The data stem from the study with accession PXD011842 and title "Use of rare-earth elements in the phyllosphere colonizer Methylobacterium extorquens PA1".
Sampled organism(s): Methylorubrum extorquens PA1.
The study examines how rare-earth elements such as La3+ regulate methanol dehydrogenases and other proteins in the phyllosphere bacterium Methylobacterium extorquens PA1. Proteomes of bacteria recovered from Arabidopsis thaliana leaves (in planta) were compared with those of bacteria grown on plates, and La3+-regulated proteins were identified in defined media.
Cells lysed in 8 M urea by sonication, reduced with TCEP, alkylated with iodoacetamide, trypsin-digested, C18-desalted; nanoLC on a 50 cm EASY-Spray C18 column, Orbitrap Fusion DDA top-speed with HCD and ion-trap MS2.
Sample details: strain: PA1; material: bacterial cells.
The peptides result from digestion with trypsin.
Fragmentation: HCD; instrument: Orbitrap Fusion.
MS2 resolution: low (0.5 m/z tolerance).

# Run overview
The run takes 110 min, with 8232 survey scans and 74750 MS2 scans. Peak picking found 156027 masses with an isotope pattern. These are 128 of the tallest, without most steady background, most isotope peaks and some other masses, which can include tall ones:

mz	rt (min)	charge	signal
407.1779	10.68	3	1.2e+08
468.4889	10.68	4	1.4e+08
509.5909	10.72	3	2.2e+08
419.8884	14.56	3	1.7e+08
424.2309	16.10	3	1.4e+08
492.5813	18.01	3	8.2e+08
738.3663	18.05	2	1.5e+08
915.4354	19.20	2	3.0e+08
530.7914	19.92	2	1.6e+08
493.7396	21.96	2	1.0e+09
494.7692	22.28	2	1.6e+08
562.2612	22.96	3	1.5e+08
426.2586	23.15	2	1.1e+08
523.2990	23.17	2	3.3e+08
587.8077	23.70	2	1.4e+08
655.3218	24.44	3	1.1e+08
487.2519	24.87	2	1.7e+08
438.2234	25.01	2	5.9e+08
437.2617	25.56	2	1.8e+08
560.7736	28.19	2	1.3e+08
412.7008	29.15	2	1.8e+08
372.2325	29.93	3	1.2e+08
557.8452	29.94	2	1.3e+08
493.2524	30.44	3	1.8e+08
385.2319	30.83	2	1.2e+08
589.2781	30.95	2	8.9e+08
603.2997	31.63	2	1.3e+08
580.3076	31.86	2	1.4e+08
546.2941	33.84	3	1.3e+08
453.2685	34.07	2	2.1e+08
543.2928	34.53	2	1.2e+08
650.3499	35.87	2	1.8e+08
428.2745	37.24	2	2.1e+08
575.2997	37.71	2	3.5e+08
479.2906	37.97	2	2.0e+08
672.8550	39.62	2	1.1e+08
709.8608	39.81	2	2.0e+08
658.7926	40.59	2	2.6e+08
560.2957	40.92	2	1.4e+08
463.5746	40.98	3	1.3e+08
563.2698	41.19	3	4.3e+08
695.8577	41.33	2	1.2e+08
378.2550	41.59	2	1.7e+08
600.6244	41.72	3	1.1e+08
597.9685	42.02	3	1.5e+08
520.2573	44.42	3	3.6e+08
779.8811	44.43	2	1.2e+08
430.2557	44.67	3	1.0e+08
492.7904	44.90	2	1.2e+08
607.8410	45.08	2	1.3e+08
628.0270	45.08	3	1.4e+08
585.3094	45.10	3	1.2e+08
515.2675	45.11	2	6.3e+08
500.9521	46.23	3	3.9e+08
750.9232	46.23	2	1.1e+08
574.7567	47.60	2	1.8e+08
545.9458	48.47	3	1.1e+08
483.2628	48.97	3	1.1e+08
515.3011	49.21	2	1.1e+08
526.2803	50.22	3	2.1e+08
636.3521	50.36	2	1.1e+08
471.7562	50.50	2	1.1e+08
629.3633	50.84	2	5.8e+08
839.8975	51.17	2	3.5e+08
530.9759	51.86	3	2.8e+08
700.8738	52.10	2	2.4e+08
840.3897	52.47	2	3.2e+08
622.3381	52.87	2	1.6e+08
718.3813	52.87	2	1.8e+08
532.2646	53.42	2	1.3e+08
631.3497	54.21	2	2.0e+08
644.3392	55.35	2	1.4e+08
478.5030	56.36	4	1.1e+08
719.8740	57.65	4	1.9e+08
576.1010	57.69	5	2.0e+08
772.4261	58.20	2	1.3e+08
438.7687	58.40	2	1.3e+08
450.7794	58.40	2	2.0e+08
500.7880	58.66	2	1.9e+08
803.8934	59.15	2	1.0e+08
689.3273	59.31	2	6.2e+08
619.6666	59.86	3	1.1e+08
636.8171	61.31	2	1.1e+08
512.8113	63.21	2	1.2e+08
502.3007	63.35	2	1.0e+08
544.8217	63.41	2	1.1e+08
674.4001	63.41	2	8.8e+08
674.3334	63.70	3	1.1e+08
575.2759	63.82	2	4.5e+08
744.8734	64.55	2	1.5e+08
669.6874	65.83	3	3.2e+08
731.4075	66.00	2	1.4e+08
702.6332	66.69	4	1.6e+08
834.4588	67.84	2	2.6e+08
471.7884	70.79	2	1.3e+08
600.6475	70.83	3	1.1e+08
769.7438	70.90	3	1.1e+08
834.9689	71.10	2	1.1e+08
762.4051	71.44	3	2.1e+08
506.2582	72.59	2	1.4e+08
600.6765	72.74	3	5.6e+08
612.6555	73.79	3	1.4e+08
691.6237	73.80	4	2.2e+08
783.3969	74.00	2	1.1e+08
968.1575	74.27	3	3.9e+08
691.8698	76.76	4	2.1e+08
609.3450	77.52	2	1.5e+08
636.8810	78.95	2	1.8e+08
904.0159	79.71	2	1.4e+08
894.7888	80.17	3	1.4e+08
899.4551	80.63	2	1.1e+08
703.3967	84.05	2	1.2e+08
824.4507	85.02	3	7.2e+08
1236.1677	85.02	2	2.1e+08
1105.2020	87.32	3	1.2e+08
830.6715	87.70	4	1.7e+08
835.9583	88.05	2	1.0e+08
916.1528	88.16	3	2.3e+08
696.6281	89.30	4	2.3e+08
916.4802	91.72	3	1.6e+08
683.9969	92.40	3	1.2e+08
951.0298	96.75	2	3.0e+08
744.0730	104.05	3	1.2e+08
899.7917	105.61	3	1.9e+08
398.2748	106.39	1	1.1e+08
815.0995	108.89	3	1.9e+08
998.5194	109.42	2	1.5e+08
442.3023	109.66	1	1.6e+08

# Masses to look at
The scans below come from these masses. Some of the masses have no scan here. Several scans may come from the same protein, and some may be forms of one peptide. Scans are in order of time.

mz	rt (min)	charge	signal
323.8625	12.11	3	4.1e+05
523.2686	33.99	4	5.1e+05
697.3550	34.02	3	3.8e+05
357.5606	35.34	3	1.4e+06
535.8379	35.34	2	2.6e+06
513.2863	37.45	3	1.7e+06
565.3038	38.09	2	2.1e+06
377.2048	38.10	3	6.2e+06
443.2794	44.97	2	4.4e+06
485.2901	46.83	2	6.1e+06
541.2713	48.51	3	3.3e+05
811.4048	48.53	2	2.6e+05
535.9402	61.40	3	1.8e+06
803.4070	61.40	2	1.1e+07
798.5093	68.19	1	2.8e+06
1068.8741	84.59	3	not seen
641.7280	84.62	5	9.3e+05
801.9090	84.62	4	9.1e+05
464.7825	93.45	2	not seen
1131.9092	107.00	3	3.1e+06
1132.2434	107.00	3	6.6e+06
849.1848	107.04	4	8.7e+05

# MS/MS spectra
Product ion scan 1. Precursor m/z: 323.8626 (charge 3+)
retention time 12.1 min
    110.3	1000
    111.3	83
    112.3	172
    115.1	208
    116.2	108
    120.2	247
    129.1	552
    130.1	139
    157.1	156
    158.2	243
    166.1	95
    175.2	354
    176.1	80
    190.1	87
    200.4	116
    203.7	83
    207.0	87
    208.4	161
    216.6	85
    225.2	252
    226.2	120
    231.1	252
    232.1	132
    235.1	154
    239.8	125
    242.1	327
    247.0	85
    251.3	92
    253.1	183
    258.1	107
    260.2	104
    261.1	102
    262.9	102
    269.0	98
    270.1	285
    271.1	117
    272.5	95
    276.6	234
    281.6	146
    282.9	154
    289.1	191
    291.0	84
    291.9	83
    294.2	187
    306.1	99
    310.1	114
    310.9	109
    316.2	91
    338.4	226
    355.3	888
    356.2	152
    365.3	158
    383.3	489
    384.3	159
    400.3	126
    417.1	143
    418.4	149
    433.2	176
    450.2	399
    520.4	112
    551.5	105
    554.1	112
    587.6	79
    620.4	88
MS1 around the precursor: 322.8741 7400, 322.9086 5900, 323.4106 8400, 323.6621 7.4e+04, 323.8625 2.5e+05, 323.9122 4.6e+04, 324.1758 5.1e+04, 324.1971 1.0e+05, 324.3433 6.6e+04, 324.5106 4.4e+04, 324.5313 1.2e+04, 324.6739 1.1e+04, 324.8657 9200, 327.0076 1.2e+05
Candidates, best first: {"RLLHQFR": 0.80, "other": 0.20}
Fragment ions:
y1 175.2
y3 450.2
y4 587.6
y4²⁺ 294.2
b2 270.1
b3 383.3
b4 520.4
b3-H2O 365.3
a1 129.1
a2 242.1
a3 355.3
imm(H) 110.3
imm(F) 120.2
b3 13C 384.3

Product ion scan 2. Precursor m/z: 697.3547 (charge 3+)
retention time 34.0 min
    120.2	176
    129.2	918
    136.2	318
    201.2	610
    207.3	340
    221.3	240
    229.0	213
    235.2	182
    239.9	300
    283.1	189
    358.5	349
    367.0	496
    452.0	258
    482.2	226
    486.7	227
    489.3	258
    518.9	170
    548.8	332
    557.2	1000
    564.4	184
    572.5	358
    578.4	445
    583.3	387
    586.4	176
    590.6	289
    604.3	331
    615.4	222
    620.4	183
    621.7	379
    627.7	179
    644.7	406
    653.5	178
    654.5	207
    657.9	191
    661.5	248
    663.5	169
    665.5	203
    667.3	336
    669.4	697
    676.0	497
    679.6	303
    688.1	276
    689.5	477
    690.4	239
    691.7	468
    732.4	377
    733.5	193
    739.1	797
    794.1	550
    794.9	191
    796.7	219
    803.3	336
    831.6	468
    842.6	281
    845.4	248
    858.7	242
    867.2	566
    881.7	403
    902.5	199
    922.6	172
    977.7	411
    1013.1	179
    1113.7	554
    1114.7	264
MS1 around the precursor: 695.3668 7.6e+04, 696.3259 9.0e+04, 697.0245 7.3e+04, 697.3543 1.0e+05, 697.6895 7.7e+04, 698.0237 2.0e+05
Candidates, best first: {"DIEKQVTYPNAVKDEQGR": 0.99}
Fragment ions:
y4 489.3
y5 604.3
y6 732.4
y6²⁺ 367.0
y7 831.6
y8 902.5
y8²⁺ 452.0
y10 1113.7
y10²⁺ 557.2
y12²⁺ 689.5
y13²⁺ 739.1
y14²⁺ 803.3
y15²⁺ 867.2
b8 977.7
y16-H2O²⁺ 922.6
a2 201.2
p-H2O³⁺ 691.7
imm(Y) 136.2
y6 13C 733.5
y10 13C 1114.7

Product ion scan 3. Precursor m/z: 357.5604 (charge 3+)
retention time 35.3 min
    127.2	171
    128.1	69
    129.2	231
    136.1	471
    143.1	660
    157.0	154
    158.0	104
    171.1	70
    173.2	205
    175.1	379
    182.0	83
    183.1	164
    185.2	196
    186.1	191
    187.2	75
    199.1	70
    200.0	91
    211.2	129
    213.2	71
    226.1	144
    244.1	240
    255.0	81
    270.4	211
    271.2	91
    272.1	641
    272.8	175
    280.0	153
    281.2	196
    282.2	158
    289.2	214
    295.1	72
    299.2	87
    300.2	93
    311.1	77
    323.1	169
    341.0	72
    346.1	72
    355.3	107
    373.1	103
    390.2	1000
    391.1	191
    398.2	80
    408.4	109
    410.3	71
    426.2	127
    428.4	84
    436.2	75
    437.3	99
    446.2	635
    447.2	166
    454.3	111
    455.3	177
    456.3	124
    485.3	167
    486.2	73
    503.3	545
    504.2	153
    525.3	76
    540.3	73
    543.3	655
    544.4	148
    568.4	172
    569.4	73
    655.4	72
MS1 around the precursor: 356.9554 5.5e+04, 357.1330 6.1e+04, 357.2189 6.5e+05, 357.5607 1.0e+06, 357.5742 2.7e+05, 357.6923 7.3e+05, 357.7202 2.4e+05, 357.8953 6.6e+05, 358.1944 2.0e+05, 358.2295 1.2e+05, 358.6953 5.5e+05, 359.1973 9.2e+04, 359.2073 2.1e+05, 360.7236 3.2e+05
Candidates, best first: {"GKLVGILTNR": 0.99}
Fragment ions:
y1 175.1
y2 289.2
y3 390.2
y4 503.3
b3 299.2
b4 398.2
b5 455.3
b6 568.4
y2-NH3 272.1
y3-NH3 373.1
y4-H2O 485.3
y6-H2O 655.4
b3-H2O 281.2
b5-H2O 437.3
y3 13C 391.1
y4 13C 504.2
b6 13C 569.4

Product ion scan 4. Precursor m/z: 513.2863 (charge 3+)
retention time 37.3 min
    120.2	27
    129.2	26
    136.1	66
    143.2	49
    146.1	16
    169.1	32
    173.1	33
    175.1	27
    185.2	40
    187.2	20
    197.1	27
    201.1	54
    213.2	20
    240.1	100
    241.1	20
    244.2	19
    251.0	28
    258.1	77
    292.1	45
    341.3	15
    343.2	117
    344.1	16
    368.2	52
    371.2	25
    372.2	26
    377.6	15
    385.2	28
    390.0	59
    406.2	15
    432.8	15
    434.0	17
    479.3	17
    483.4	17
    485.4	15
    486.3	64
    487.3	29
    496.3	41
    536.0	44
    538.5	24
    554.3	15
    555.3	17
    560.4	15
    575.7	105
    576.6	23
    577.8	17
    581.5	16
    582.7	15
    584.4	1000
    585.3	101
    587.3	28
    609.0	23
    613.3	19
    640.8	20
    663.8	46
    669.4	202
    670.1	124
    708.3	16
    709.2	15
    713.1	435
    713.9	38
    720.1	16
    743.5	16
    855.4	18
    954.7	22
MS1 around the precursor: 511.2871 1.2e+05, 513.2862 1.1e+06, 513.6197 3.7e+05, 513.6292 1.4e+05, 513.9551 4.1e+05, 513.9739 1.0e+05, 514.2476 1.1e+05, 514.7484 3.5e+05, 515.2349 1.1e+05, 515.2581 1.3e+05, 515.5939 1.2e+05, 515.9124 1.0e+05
Candidates, best first: {"ISGIPVVERGPNGSR": 0.99}
Fragment ions:
y1 175.1
y6 587.3
y7²⁺ 372.2
y9²⁺ 486.3
y10²⁺ 536.0
y11²⁺ 584.4
y12²⁺ 640.8
y13²⁺ 669.4
y14²⁺ 713.1
b2 201.1
b3 258.1
b4 371.2
b3-H2O 240.1
a2 173.1
a4 343.2
y11-NH3²⁺ or y11-H2O²⁺ 575.7

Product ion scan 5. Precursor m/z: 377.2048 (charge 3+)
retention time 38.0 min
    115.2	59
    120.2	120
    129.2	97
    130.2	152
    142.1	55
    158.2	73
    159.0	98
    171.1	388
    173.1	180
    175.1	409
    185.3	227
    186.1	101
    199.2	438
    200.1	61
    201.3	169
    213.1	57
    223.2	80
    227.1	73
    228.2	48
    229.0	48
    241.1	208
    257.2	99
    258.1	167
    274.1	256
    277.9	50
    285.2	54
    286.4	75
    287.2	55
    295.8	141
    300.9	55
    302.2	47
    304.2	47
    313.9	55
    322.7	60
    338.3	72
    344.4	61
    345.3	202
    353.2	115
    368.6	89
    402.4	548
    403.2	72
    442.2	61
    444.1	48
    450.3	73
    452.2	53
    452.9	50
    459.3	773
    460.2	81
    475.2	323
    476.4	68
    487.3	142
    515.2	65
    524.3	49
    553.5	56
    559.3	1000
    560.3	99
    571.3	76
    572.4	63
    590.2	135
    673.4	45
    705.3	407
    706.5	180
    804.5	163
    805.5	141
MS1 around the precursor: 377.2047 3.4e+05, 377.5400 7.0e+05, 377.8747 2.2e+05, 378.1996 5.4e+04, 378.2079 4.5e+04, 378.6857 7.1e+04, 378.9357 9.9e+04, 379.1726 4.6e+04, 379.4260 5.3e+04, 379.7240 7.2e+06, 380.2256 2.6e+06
Candidates, best first: {"LLVVDDHYR": 0.99}
Fragment ions:
y1 175.1
y2 338.3
y3 475.2
y4 590.2
y4²⁺ 295.8
y5 705.3
y5²⁺ 353.2
y6²⁺ 402.4
y7²⁺ 452.2
b2 227.1
a2 199.2
y3 13C 476.4
y5 13C 706.5

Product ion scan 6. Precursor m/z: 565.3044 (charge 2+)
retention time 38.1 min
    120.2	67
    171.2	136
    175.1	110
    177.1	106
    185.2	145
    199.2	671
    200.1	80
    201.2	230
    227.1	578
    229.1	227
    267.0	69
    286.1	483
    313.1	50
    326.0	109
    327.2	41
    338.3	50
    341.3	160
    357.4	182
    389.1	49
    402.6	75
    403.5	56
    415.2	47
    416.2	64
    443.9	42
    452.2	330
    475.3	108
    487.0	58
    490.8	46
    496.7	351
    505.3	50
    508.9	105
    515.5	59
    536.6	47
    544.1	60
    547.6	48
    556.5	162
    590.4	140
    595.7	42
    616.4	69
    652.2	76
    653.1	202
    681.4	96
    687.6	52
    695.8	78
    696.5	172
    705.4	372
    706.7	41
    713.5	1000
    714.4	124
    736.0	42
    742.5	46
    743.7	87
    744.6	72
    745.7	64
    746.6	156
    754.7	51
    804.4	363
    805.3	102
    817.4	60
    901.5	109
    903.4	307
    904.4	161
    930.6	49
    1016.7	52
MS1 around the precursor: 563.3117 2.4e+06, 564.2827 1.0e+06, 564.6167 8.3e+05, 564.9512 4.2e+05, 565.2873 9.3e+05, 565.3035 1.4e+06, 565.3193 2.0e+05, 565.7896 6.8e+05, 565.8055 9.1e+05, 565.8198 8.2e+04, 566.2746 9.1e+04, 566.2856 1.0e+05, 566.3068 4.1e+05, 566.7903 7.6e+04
The same neutral mass as scan 5, at another charge and at about the same time. Recurring here: that scan's b2, y1, y2, y3, y4, y5 and y7²⁺.
Candidates, best first: {"LLVVDDHYR": 0.99}
Fragment ions:
y1 175.1
y2 338.3
y3 475.3
y4 590.4
y5 705.4
y6 804.4
y7 903.4
y7²⁺ 452.2
y8²⁺ 508.9
b2 227.1
a2 199.2
p-H2O²⁺ 556.5
y6 13C 805.3
y7 13C 904.4

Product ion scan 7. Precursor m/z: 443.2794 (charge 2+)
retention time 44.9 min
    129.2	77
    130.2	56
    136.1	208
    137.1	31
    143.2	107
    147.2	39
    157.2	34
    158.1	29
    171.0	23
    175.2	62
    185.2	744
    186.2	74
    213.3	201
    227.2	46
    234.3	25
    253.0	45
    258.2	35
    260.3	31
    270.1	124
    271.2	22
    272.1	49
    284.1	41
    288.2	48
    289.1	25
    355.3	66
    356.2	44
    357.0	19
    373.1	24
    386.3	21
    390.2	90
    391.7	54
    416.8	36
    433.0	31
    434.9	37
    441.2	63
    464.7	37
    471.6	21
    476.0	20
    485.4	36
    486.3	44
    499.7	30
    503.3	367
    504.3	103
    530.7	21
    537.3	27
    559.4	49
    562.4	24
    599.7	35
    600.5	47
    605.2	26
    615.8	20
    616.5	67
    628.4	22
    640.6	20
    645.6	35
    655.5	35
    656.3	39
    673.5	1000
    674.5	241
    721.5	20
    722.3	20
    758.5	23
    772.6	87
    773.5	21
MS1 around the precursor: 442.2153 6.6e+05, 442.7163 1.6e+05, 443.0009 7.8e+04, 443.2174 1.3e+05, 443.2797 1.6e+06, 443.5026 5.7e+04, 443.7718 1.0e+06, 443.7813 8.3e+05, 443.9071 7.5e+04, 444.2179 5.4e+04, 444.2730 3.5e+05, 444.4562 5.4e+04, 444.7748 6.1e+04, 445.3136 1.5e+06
Compared with scan 3, the neutral mass is about 185.12 Da lighter. Shared peaks include scan 3's y1, y3 and y4. Moved by the same mass: scan 3's b4 to 213.3 (b2 here), b5 to 270.1 (b3 here).
Candidates, best first: {"LVGILTNR": 0.99}
Fragment ions:
y1 175.2
y3 390.2
y4 503.3
y5 616.5
y6 673.5
y7 772.6
b2 213.3
b3 270.1
y1-H2O 157.2
y4-H2O 485.4
y4-NH3 486.3
y6-H2O 655.5
a2 185.2
y4 13C 504.3
y6 13C 674.5
y7 13C 773.5

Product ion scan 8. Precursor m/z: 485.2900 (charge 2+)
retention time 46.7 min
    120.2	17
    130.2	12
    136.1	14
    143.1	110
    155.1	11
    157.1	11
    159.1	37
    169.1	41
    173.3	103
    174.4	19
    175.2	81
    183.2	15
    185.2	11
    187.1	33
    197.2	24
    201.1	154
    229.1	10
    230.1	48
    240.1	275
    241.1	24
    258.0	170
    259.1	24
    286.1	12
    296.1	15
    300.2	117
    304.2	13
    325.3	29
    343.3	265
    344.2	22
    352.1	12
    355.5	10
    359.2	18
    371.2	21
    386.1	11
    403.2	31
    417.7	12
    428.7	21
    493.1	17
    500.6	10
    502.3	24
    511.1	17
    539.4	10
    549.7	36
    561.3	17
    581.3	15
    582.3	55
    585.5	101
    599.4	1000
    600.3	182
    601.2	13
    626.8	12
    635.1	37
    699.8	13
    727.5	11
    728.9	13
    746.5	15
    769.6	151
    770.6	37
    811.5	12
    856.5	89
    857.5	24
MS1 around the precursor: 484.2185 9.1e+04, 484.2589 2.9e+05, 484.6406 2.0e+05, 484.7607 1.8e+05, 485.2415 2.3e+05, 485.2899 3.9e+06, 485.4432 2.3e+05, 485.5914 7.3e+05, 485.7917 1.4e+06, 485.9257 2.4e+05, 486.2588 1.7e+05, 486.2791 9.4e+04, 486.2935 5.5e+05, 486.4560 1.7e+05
Against scan 4, the neutral mass is about 568.27 Da lighter. Recurring here: scan 4's b2, b3, b4 and y1. Shifted by that mass, divided by the ion's charge: scan 4's y11²⁺ to 300.2 (y5²⁺ here), y14²⁺ to 428.7 (y8²⁺ here).
Candidates, best first: {"ISGIPVVER": 0.99}
Fragment ions:
y1 175.2
y3 403.2
y4 502.3
y5 599.4
y5²⁺ 300.2
y7 769.6
y8 856.5
y8²⁺ 428.7
b2 201.1
b3 258.0
b4 371.2
y5-NH3 582.3
b3-H2O 240.1
a2 173.3
a3 230.1
a4 343.3
y5 13C 600.3
y7 13C 770.6
y8 13C 857.5

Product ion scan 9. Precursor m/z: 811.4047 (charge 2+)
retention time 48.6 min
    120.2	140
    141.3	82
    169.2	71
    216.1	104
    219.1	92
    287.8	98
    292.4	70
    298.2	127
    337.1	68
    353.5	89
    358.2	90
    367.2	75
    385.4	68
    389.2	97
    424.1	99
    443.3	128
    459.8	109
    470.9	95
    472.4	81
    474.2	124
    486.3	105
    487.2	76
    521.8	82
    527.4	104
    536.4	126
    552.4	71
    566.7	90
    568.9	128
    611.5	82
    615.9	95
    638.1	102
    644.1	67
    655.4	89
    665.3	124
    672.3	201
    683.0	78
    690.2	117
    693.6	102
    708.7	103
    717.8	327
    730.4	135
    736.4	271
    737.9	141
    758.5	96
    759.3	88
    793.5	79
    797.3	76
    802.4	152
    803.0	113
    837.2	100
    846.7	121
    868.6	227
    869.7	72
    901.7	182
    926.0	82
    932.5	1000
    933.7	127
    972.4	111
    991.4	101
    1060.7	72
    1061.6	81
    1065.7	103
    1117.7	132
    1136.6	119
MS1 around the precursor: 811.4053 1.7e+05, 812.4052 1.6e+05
Candidates, best first: {"FATNAGQPVAELM[+15.9949]TR": 0.99}
Fragment ions:
y4 536.4
y5 665.3
y6 736.4
y8 932.5
y9 1060.7
y10 1117.7
y14²⁺ 737.9
b2 219.1
b7 690.2
b7-H2O 672.3
b9-H2O 868.6
a3 292.4
p-H2O²⁺ 802.4
b9-H2O 13C 869.7
y8 13C 933.7

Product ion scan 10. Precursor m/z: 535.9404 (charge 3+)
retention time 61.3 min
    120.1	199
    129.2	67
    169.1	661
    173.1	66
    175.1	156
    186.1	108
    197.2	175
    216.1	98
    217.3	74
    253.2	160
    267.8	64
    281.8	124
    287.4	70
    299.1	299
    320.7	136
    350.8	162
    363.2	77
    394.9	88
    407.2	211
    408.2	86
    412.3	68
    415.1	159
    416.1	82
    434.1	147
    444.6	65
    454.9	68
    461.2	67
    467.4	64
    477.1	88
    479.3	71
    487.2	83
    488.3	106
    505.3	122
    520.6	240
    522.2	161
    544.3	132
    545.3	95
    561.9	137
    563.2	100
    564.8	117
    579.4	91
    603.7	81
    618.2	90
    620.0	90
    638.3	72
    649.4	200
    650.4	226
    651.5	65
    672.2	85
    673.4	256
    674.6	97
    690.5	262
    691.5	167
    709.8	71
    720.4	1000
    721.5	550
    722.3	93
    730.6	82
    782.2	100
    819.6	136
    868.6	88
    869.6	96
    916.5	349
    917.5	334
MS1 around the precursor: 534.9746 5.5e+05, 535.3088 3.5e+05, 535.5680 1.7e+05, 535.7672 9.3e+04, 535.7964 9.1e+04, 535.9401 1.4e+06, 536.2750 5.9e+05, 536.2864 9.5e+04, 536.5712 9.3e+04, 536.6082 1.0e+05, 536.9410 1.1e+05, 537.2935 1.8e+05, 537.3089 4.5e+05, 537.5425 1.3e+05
Against scan 9, this peptide measures about 16.00 Da lighter. The peaks in common include scan 9's b7. Shifted by that mass: that scan's y5 to 649.4, y6 to 720.4, y8 to 916.5.
Candidates, best first: {"FATNAGQPVAELMTR": 0.99}
Fragment ions:
y1 175.1
y3 407.2
y5 649.4
y6 720.4
y7 819.6
y8 916.5
b4 434.1
b5 505.3
b7 690.5
b10²⁺ 479.3
b5-H2O 487.2
b5-NH3 488.3
b6-H2O or b11²⁺ 544.3
imm(F) 120.1
y6 13C 721.5

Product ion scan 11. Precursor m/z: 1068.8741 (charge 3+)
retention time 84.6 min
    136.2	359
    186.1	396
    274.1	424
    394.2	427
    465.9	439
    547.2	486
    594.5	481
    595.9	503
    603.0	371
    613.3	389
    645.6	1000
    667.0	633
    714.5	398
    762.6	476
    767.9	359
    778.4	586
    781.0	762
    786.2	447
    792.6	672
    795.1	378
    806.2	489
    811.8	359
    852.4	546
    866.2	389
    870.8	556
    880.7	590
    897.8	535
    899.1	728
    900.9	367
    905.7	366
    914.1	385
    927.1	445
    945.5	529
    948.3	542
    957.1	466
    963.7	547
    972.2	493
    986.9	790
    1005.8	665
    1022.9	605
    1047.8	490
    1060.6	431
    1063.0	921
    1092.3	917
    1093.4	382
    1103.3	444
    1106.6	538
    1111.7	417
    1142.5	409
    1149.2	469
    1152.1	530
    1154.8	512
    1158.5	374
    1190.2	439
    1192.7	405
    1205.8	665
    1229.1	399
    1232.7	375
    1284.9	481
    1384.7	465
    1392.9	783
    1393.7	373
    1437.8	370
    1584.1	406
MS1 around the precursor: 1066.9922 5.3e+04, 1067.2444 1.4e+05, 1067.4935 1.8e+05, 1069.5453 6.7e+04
Candidates, best first: {"KYESGMVLNPITIHPDETLADAFEVMKR": 0.90}
Fragment ions:
y14²⁺ 811.8
y17²⁺ 986.9
y19²⁺ 1092.3
y20²⁺ 1149.2
y21²⁺ 1205.8
y25²⁺ 1392.9
y26³⁺ 972.2
b11 1232.7
b14²⁺ 792.6
p-H2O³⁺ 1063.0
imm(Y) 136.2

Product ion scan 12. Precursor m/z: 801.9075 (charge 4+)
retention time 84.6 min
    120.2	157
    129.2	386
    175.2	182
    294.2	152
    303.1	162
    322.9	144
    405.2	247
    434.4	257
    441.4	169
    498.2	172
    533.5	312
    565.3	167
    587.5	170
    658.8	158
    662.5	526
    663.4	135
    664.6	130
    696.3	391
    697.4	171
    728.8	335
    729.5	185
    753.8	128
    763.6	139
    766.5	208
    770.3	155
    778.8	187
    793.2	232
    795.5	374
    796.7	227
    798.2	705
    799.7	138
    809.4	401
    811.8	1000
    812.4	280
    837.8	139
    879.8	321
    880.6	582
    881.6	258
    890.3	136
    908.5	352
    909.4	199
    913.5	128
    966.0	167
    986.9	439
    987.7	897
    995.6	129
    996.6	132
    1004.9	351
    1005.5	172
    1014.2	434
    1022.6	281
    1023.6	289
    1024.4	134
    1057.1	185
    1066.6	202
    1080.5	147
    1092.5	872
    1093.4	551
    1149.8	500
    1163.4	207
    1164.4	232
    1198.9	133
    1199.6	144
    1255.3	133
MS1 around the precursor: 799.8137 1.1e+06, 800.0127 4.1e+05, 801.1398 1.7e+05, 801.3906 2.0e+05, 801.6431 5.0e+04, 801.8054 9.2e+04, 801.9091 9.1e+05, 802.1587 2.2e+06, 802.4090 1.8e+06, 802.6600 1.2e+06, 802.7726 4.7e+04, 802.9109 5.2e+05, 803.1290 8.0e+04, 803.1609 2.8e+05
The same neutral mass as scan 11, at another charge and at about the same time. Recurring here: scan 11's y14²⁺, y17²⁺ and y19²⁺.
Candidates, best first: {"KYESGMVLNPITIHPDETLADAFEVMKR": 0.99}
Fragment ions:
y1 175.2
y3 434.4
y4 533.5
y5 662.5
y6 809.4
y7 880.6
y8 995.6
y9 1066.6
y14²⁺ 811.8
y15²⁺ 879.8
y17²⁺ 986.9
y19²⁺ 1092.5
y19³⁺ 728.8
y22²⁺ 1255.3
b5 565.3
b7 795.5
b8 908.5
b9 1022.6
b21²⁺ 1163.4
b22²⁺ 1198.9
b22³⁺ 799.7
b9-NH3 1005.5
b6 or y18³⁺ 696.3
imm(F) 120.2
y5 13C 663.4
b7 13C 796.7
y7 13C 881.6
b8 13C 909.4

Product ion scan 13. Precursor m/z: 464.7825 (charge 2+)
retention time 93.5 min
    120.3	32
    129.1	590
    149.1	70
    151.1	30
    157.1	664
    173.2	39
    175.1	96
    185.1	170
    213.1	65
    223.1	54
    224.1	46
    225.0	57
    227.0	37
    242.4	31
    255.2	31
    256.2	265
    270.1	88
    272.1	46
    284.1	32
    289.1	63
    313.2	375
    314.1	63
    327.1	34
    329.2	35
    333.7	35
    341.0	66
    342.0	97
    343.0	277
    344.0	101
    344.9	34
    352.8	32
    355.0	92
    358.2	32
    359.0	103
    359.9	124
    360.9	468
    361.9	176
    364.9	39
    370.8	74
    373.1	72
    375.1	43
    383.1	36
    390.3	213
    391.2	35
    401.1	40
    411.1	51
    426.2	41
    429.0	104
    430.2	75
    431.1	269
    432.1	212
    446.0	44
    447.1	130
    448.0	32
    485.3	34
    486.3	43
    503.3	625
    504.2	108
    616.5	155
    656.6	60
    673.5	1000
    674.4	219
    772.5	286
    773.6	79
Compared with scan 7, this peptide measures about 43.01 Da heavier. Recurring here: that scan's y1, y3, y4, y5, y6 and y7. Moved by the same mass: that scan's b2 to 256.2, b3 to 313.2.
Candidates, best first: {"[+43.0058]-LVGILTNR": 0.90}
Fragment ions:
y1 175.1
y3 390.3
y4 503.3
y5 616.5
y6 673.5
y7 772.5
b1 157.1
b2 256.2
b3 313.2
b4 426.2
y2-NH3 272.1
y4-H2O 485.3
y4-NH3 486.3
a1 129.1
y3 13C 391.2
y4 13C 504.2
y6 13C 674.4
y7 13C 773.6

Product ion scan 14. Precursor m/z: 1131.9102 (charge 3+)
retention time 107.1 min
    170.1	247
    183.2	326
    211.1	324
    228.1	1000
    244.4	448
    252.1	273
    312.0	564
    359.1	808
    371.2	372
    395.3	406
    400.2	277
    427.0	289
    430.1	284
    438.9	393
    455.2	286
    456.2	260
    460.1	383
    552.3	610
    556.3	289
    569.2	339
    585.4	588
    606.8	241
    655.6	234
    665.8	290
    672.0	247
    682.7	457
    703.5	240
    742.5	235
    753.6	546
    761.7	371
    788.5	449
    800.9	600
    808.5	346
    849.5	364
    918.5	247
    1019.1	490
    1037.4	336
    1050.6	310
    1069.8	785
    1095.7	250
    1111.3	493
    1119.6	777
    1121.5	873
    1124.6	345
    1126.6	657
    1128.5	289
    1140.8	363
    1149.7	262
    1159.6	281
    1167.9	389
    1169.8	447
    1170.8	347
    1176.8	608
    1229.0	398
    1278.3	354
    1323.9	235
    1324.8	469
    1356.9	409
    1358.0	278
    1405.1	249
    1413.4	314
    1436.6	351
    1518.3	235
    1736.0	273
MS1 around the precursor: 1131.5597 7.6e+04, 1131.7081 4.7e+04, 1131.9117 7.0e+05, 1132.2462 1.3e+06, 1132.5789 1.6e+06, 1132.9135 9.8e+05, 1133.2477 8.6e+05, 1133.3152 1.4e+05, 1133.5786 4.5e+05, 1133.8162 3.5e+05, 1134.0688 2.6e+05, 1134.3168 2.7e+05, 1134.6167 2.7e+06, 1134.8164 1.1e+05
Candidates, best first: {"LNMPIIASAMDTVTEAPMAIAMAQNGGLGVIHR": 0.90}
Fragment ions:
y2 312.0
y8 808.5
y10 1050.6
y11 1121.5
y13 1323.9
y14 1436.6
y17 1736.0
y20²⁺ 1019.1
y23²⁺ 1176.8
y27²⁺ 1356.9
y28²⁺ 1413.4
y30²⁺ 1518.3
b2 228.1
b3 359.1
b5 569.2
b7 753.6
b22-H2O²⁺ or b22-NH3²⁺ 1128.5

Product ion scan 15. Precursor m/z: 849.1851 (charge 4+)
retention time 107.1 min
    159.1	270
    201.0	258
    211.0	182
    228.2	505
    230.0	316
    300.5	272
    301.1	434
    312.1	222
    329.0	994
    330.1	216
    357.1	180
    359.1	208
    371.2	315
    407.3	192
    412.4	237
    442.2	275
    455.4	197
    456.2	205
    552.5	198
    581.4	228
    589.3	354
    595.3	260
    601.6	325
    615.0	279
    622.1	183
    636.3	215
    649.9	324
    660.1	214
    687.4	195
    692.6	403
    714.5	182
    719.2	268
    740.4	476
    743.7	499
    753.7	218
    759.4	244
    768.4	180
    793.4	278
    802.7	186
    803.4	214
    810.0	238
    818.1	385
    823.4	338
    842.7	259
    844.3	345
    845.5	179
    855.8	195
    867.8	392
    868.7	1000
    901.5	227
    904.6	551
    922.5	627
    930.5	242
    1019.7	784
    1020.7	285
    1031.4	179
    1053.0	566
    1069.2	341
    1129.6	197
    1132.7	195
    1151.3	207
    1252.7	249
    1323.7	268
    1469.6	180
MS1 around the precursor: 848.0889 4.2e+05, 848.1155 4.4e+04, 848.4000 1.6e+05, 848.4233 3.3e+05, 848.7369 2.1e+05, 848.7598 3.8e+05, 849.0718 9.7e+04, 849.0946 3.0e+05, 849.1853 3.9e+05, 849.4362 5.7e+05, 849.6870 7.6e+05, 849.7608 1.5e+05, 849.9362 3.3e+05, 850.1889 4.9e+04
The same neutral mass as scan 14, in a different charge state and at about the same time. Recurring here: scan 14's b2, b3, y2 and y13.
Candidates, best first: {"LNMPIIASAMDTVTEAPMAIAMAQNGGLGVIHR": 0.90}
Fragment ions:
y2 312.1
y5 581.4
y9 922.5
y12 1252.7
y13 1323.7
y14²⁺ 719.2
y17²⁺ 868.7
y29²⁺ 1469.6
b2 228.2
b3 359.1
b4 456.2
y3-H2O 407.3
b2-NH3 211.0
b8-NH3 823.4
a11 1129.6

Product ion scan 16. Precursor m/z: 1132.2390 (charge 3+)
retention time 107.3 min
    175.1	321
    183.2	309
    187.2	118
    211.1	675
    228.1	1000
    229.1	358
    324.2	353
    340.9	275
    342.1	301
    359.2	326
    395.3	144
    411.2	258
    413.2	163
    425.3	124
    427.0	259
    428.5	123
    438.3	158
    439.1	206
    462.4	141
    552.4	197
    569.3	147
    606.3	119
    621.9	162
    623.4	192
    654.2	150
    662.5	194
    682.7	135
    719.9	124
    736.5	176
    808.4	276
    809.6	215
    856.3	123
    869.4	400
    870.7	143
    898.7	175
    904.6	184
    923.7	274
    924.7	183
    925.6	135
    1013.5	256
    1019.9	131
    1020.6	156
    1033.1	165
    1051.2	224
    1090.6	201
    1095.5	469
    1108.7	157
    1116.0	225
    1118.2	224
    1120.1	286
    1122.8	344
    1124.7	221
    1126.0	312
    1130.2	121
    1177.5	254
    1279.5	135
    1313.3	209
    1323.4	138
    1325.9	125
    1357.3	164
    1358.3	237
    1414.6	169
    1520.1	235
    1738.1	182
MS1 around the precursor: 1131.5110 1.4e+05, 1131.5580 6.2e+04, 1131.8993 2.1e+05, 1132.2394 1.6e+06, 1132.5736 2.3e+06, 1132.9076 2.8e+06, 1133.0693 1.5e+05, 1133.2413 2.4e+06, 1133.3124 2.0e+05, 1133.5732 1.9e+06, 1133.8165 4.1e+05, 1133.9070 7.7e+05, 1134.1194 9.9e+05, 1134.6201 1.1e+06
Relative to scan 14, the neutral mass is about 0.99 Da heavier. Shared peaks include that scan's b2, b3, b5, y8 and y27²⁺.
Candidates, best first: {"LNMPIIASAMDTVTEAPMAIAMAQN[+0.9840]GGLGVIHR": 0.80, "other": 0.20}
Fragment ions:
y1 175.1
y3 425.3
y8 808.4
y9²⁺ 462.4
y11 1122.8
y18²⁺ 904.6
y20²⁺ 1019.9
y23²⁺ 1177.5
y27²⁺ 1357.3
b2 228.1
b3 359.2
b5 569.3
b2-NH3 211.1
b3-NH3 342.1
b4-NH3 439.1
y17²⁺ or b17-H2O²⁺ 869.4

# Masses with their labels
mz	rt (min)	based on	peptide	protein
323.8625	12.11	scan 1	RLLHQFR (uncertain)	guaB, if the peptide is right
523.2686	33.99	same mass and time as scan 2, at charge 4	DIEKQVTYPNAVKDEQGR	guaB
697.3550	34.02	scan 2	DIEKQVTYPNAVKDEQGR	guaB
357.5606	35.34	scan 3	GKLVGILTNR	guaB
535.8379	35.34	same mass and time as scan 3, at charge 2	GKLVGILTNR	guaB
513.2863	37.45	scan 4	ISGIPVVERGPNGSR	guaB
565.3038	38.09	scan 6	LLVVDDHYR	guaB
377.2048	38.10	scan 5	LLVVDDHYR	guaB
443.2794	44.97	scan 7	LVGILTNR	guaB
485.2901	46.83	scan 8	ISGIPVVER	guaB
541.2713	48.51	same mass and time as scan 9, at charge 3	FATNAGQPVAELM[+15.9949]TR	guaB
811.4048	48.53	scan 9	FATNAGQPVAELM[+15.9949]TR	guaB
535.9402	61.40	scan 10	FATNAGQPVAELMTR	guaB
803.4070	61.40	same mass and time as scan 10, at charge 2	FATNAGQPVAELMTR	guaB
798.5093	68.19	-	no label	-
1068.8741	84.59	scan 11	KYESGMVLNPITIHPDETLADAFEVMKR	guaB
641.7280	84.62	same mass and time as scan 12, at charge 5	KYESGMVLNPITIHPDETLADAFEVMKR	guaB
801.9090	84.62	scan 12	KYESGMVLNPITIHPDETLADAFEVMKR	guaB
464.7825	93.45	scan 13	[+43.0058]-LVGILTNR	guaB
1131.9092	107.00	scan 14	LNMPIIASAMDTVTEAPMAIAMAQNGGLGVIHR	guaB
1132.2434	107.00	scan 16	LNMPIIASAMDTVTEAPMAIAMAQN[+0.9840]GGLGVIHR (uncertain)	guaB, if the peptide is right
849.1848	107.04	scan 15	LNMPIIASAMDTVTEAPMAIAMAQNGGLGVIHR	guaB

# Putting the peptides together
- Scans 2, 3, 4, 5, 6, 7, 8, 9, 10, 11, 12, 13, 14 and 15: 9 peptides of Inosine-5'-monophosphate dehydrogenase (guaB, A0A1S1P243, Methylorubrum extorquens). These scans cover residues 44-76, 92-119, 122-146, 150-164, 191-199 and 208-225 of its 496 residues. Scans 1 and 16 may belong here too.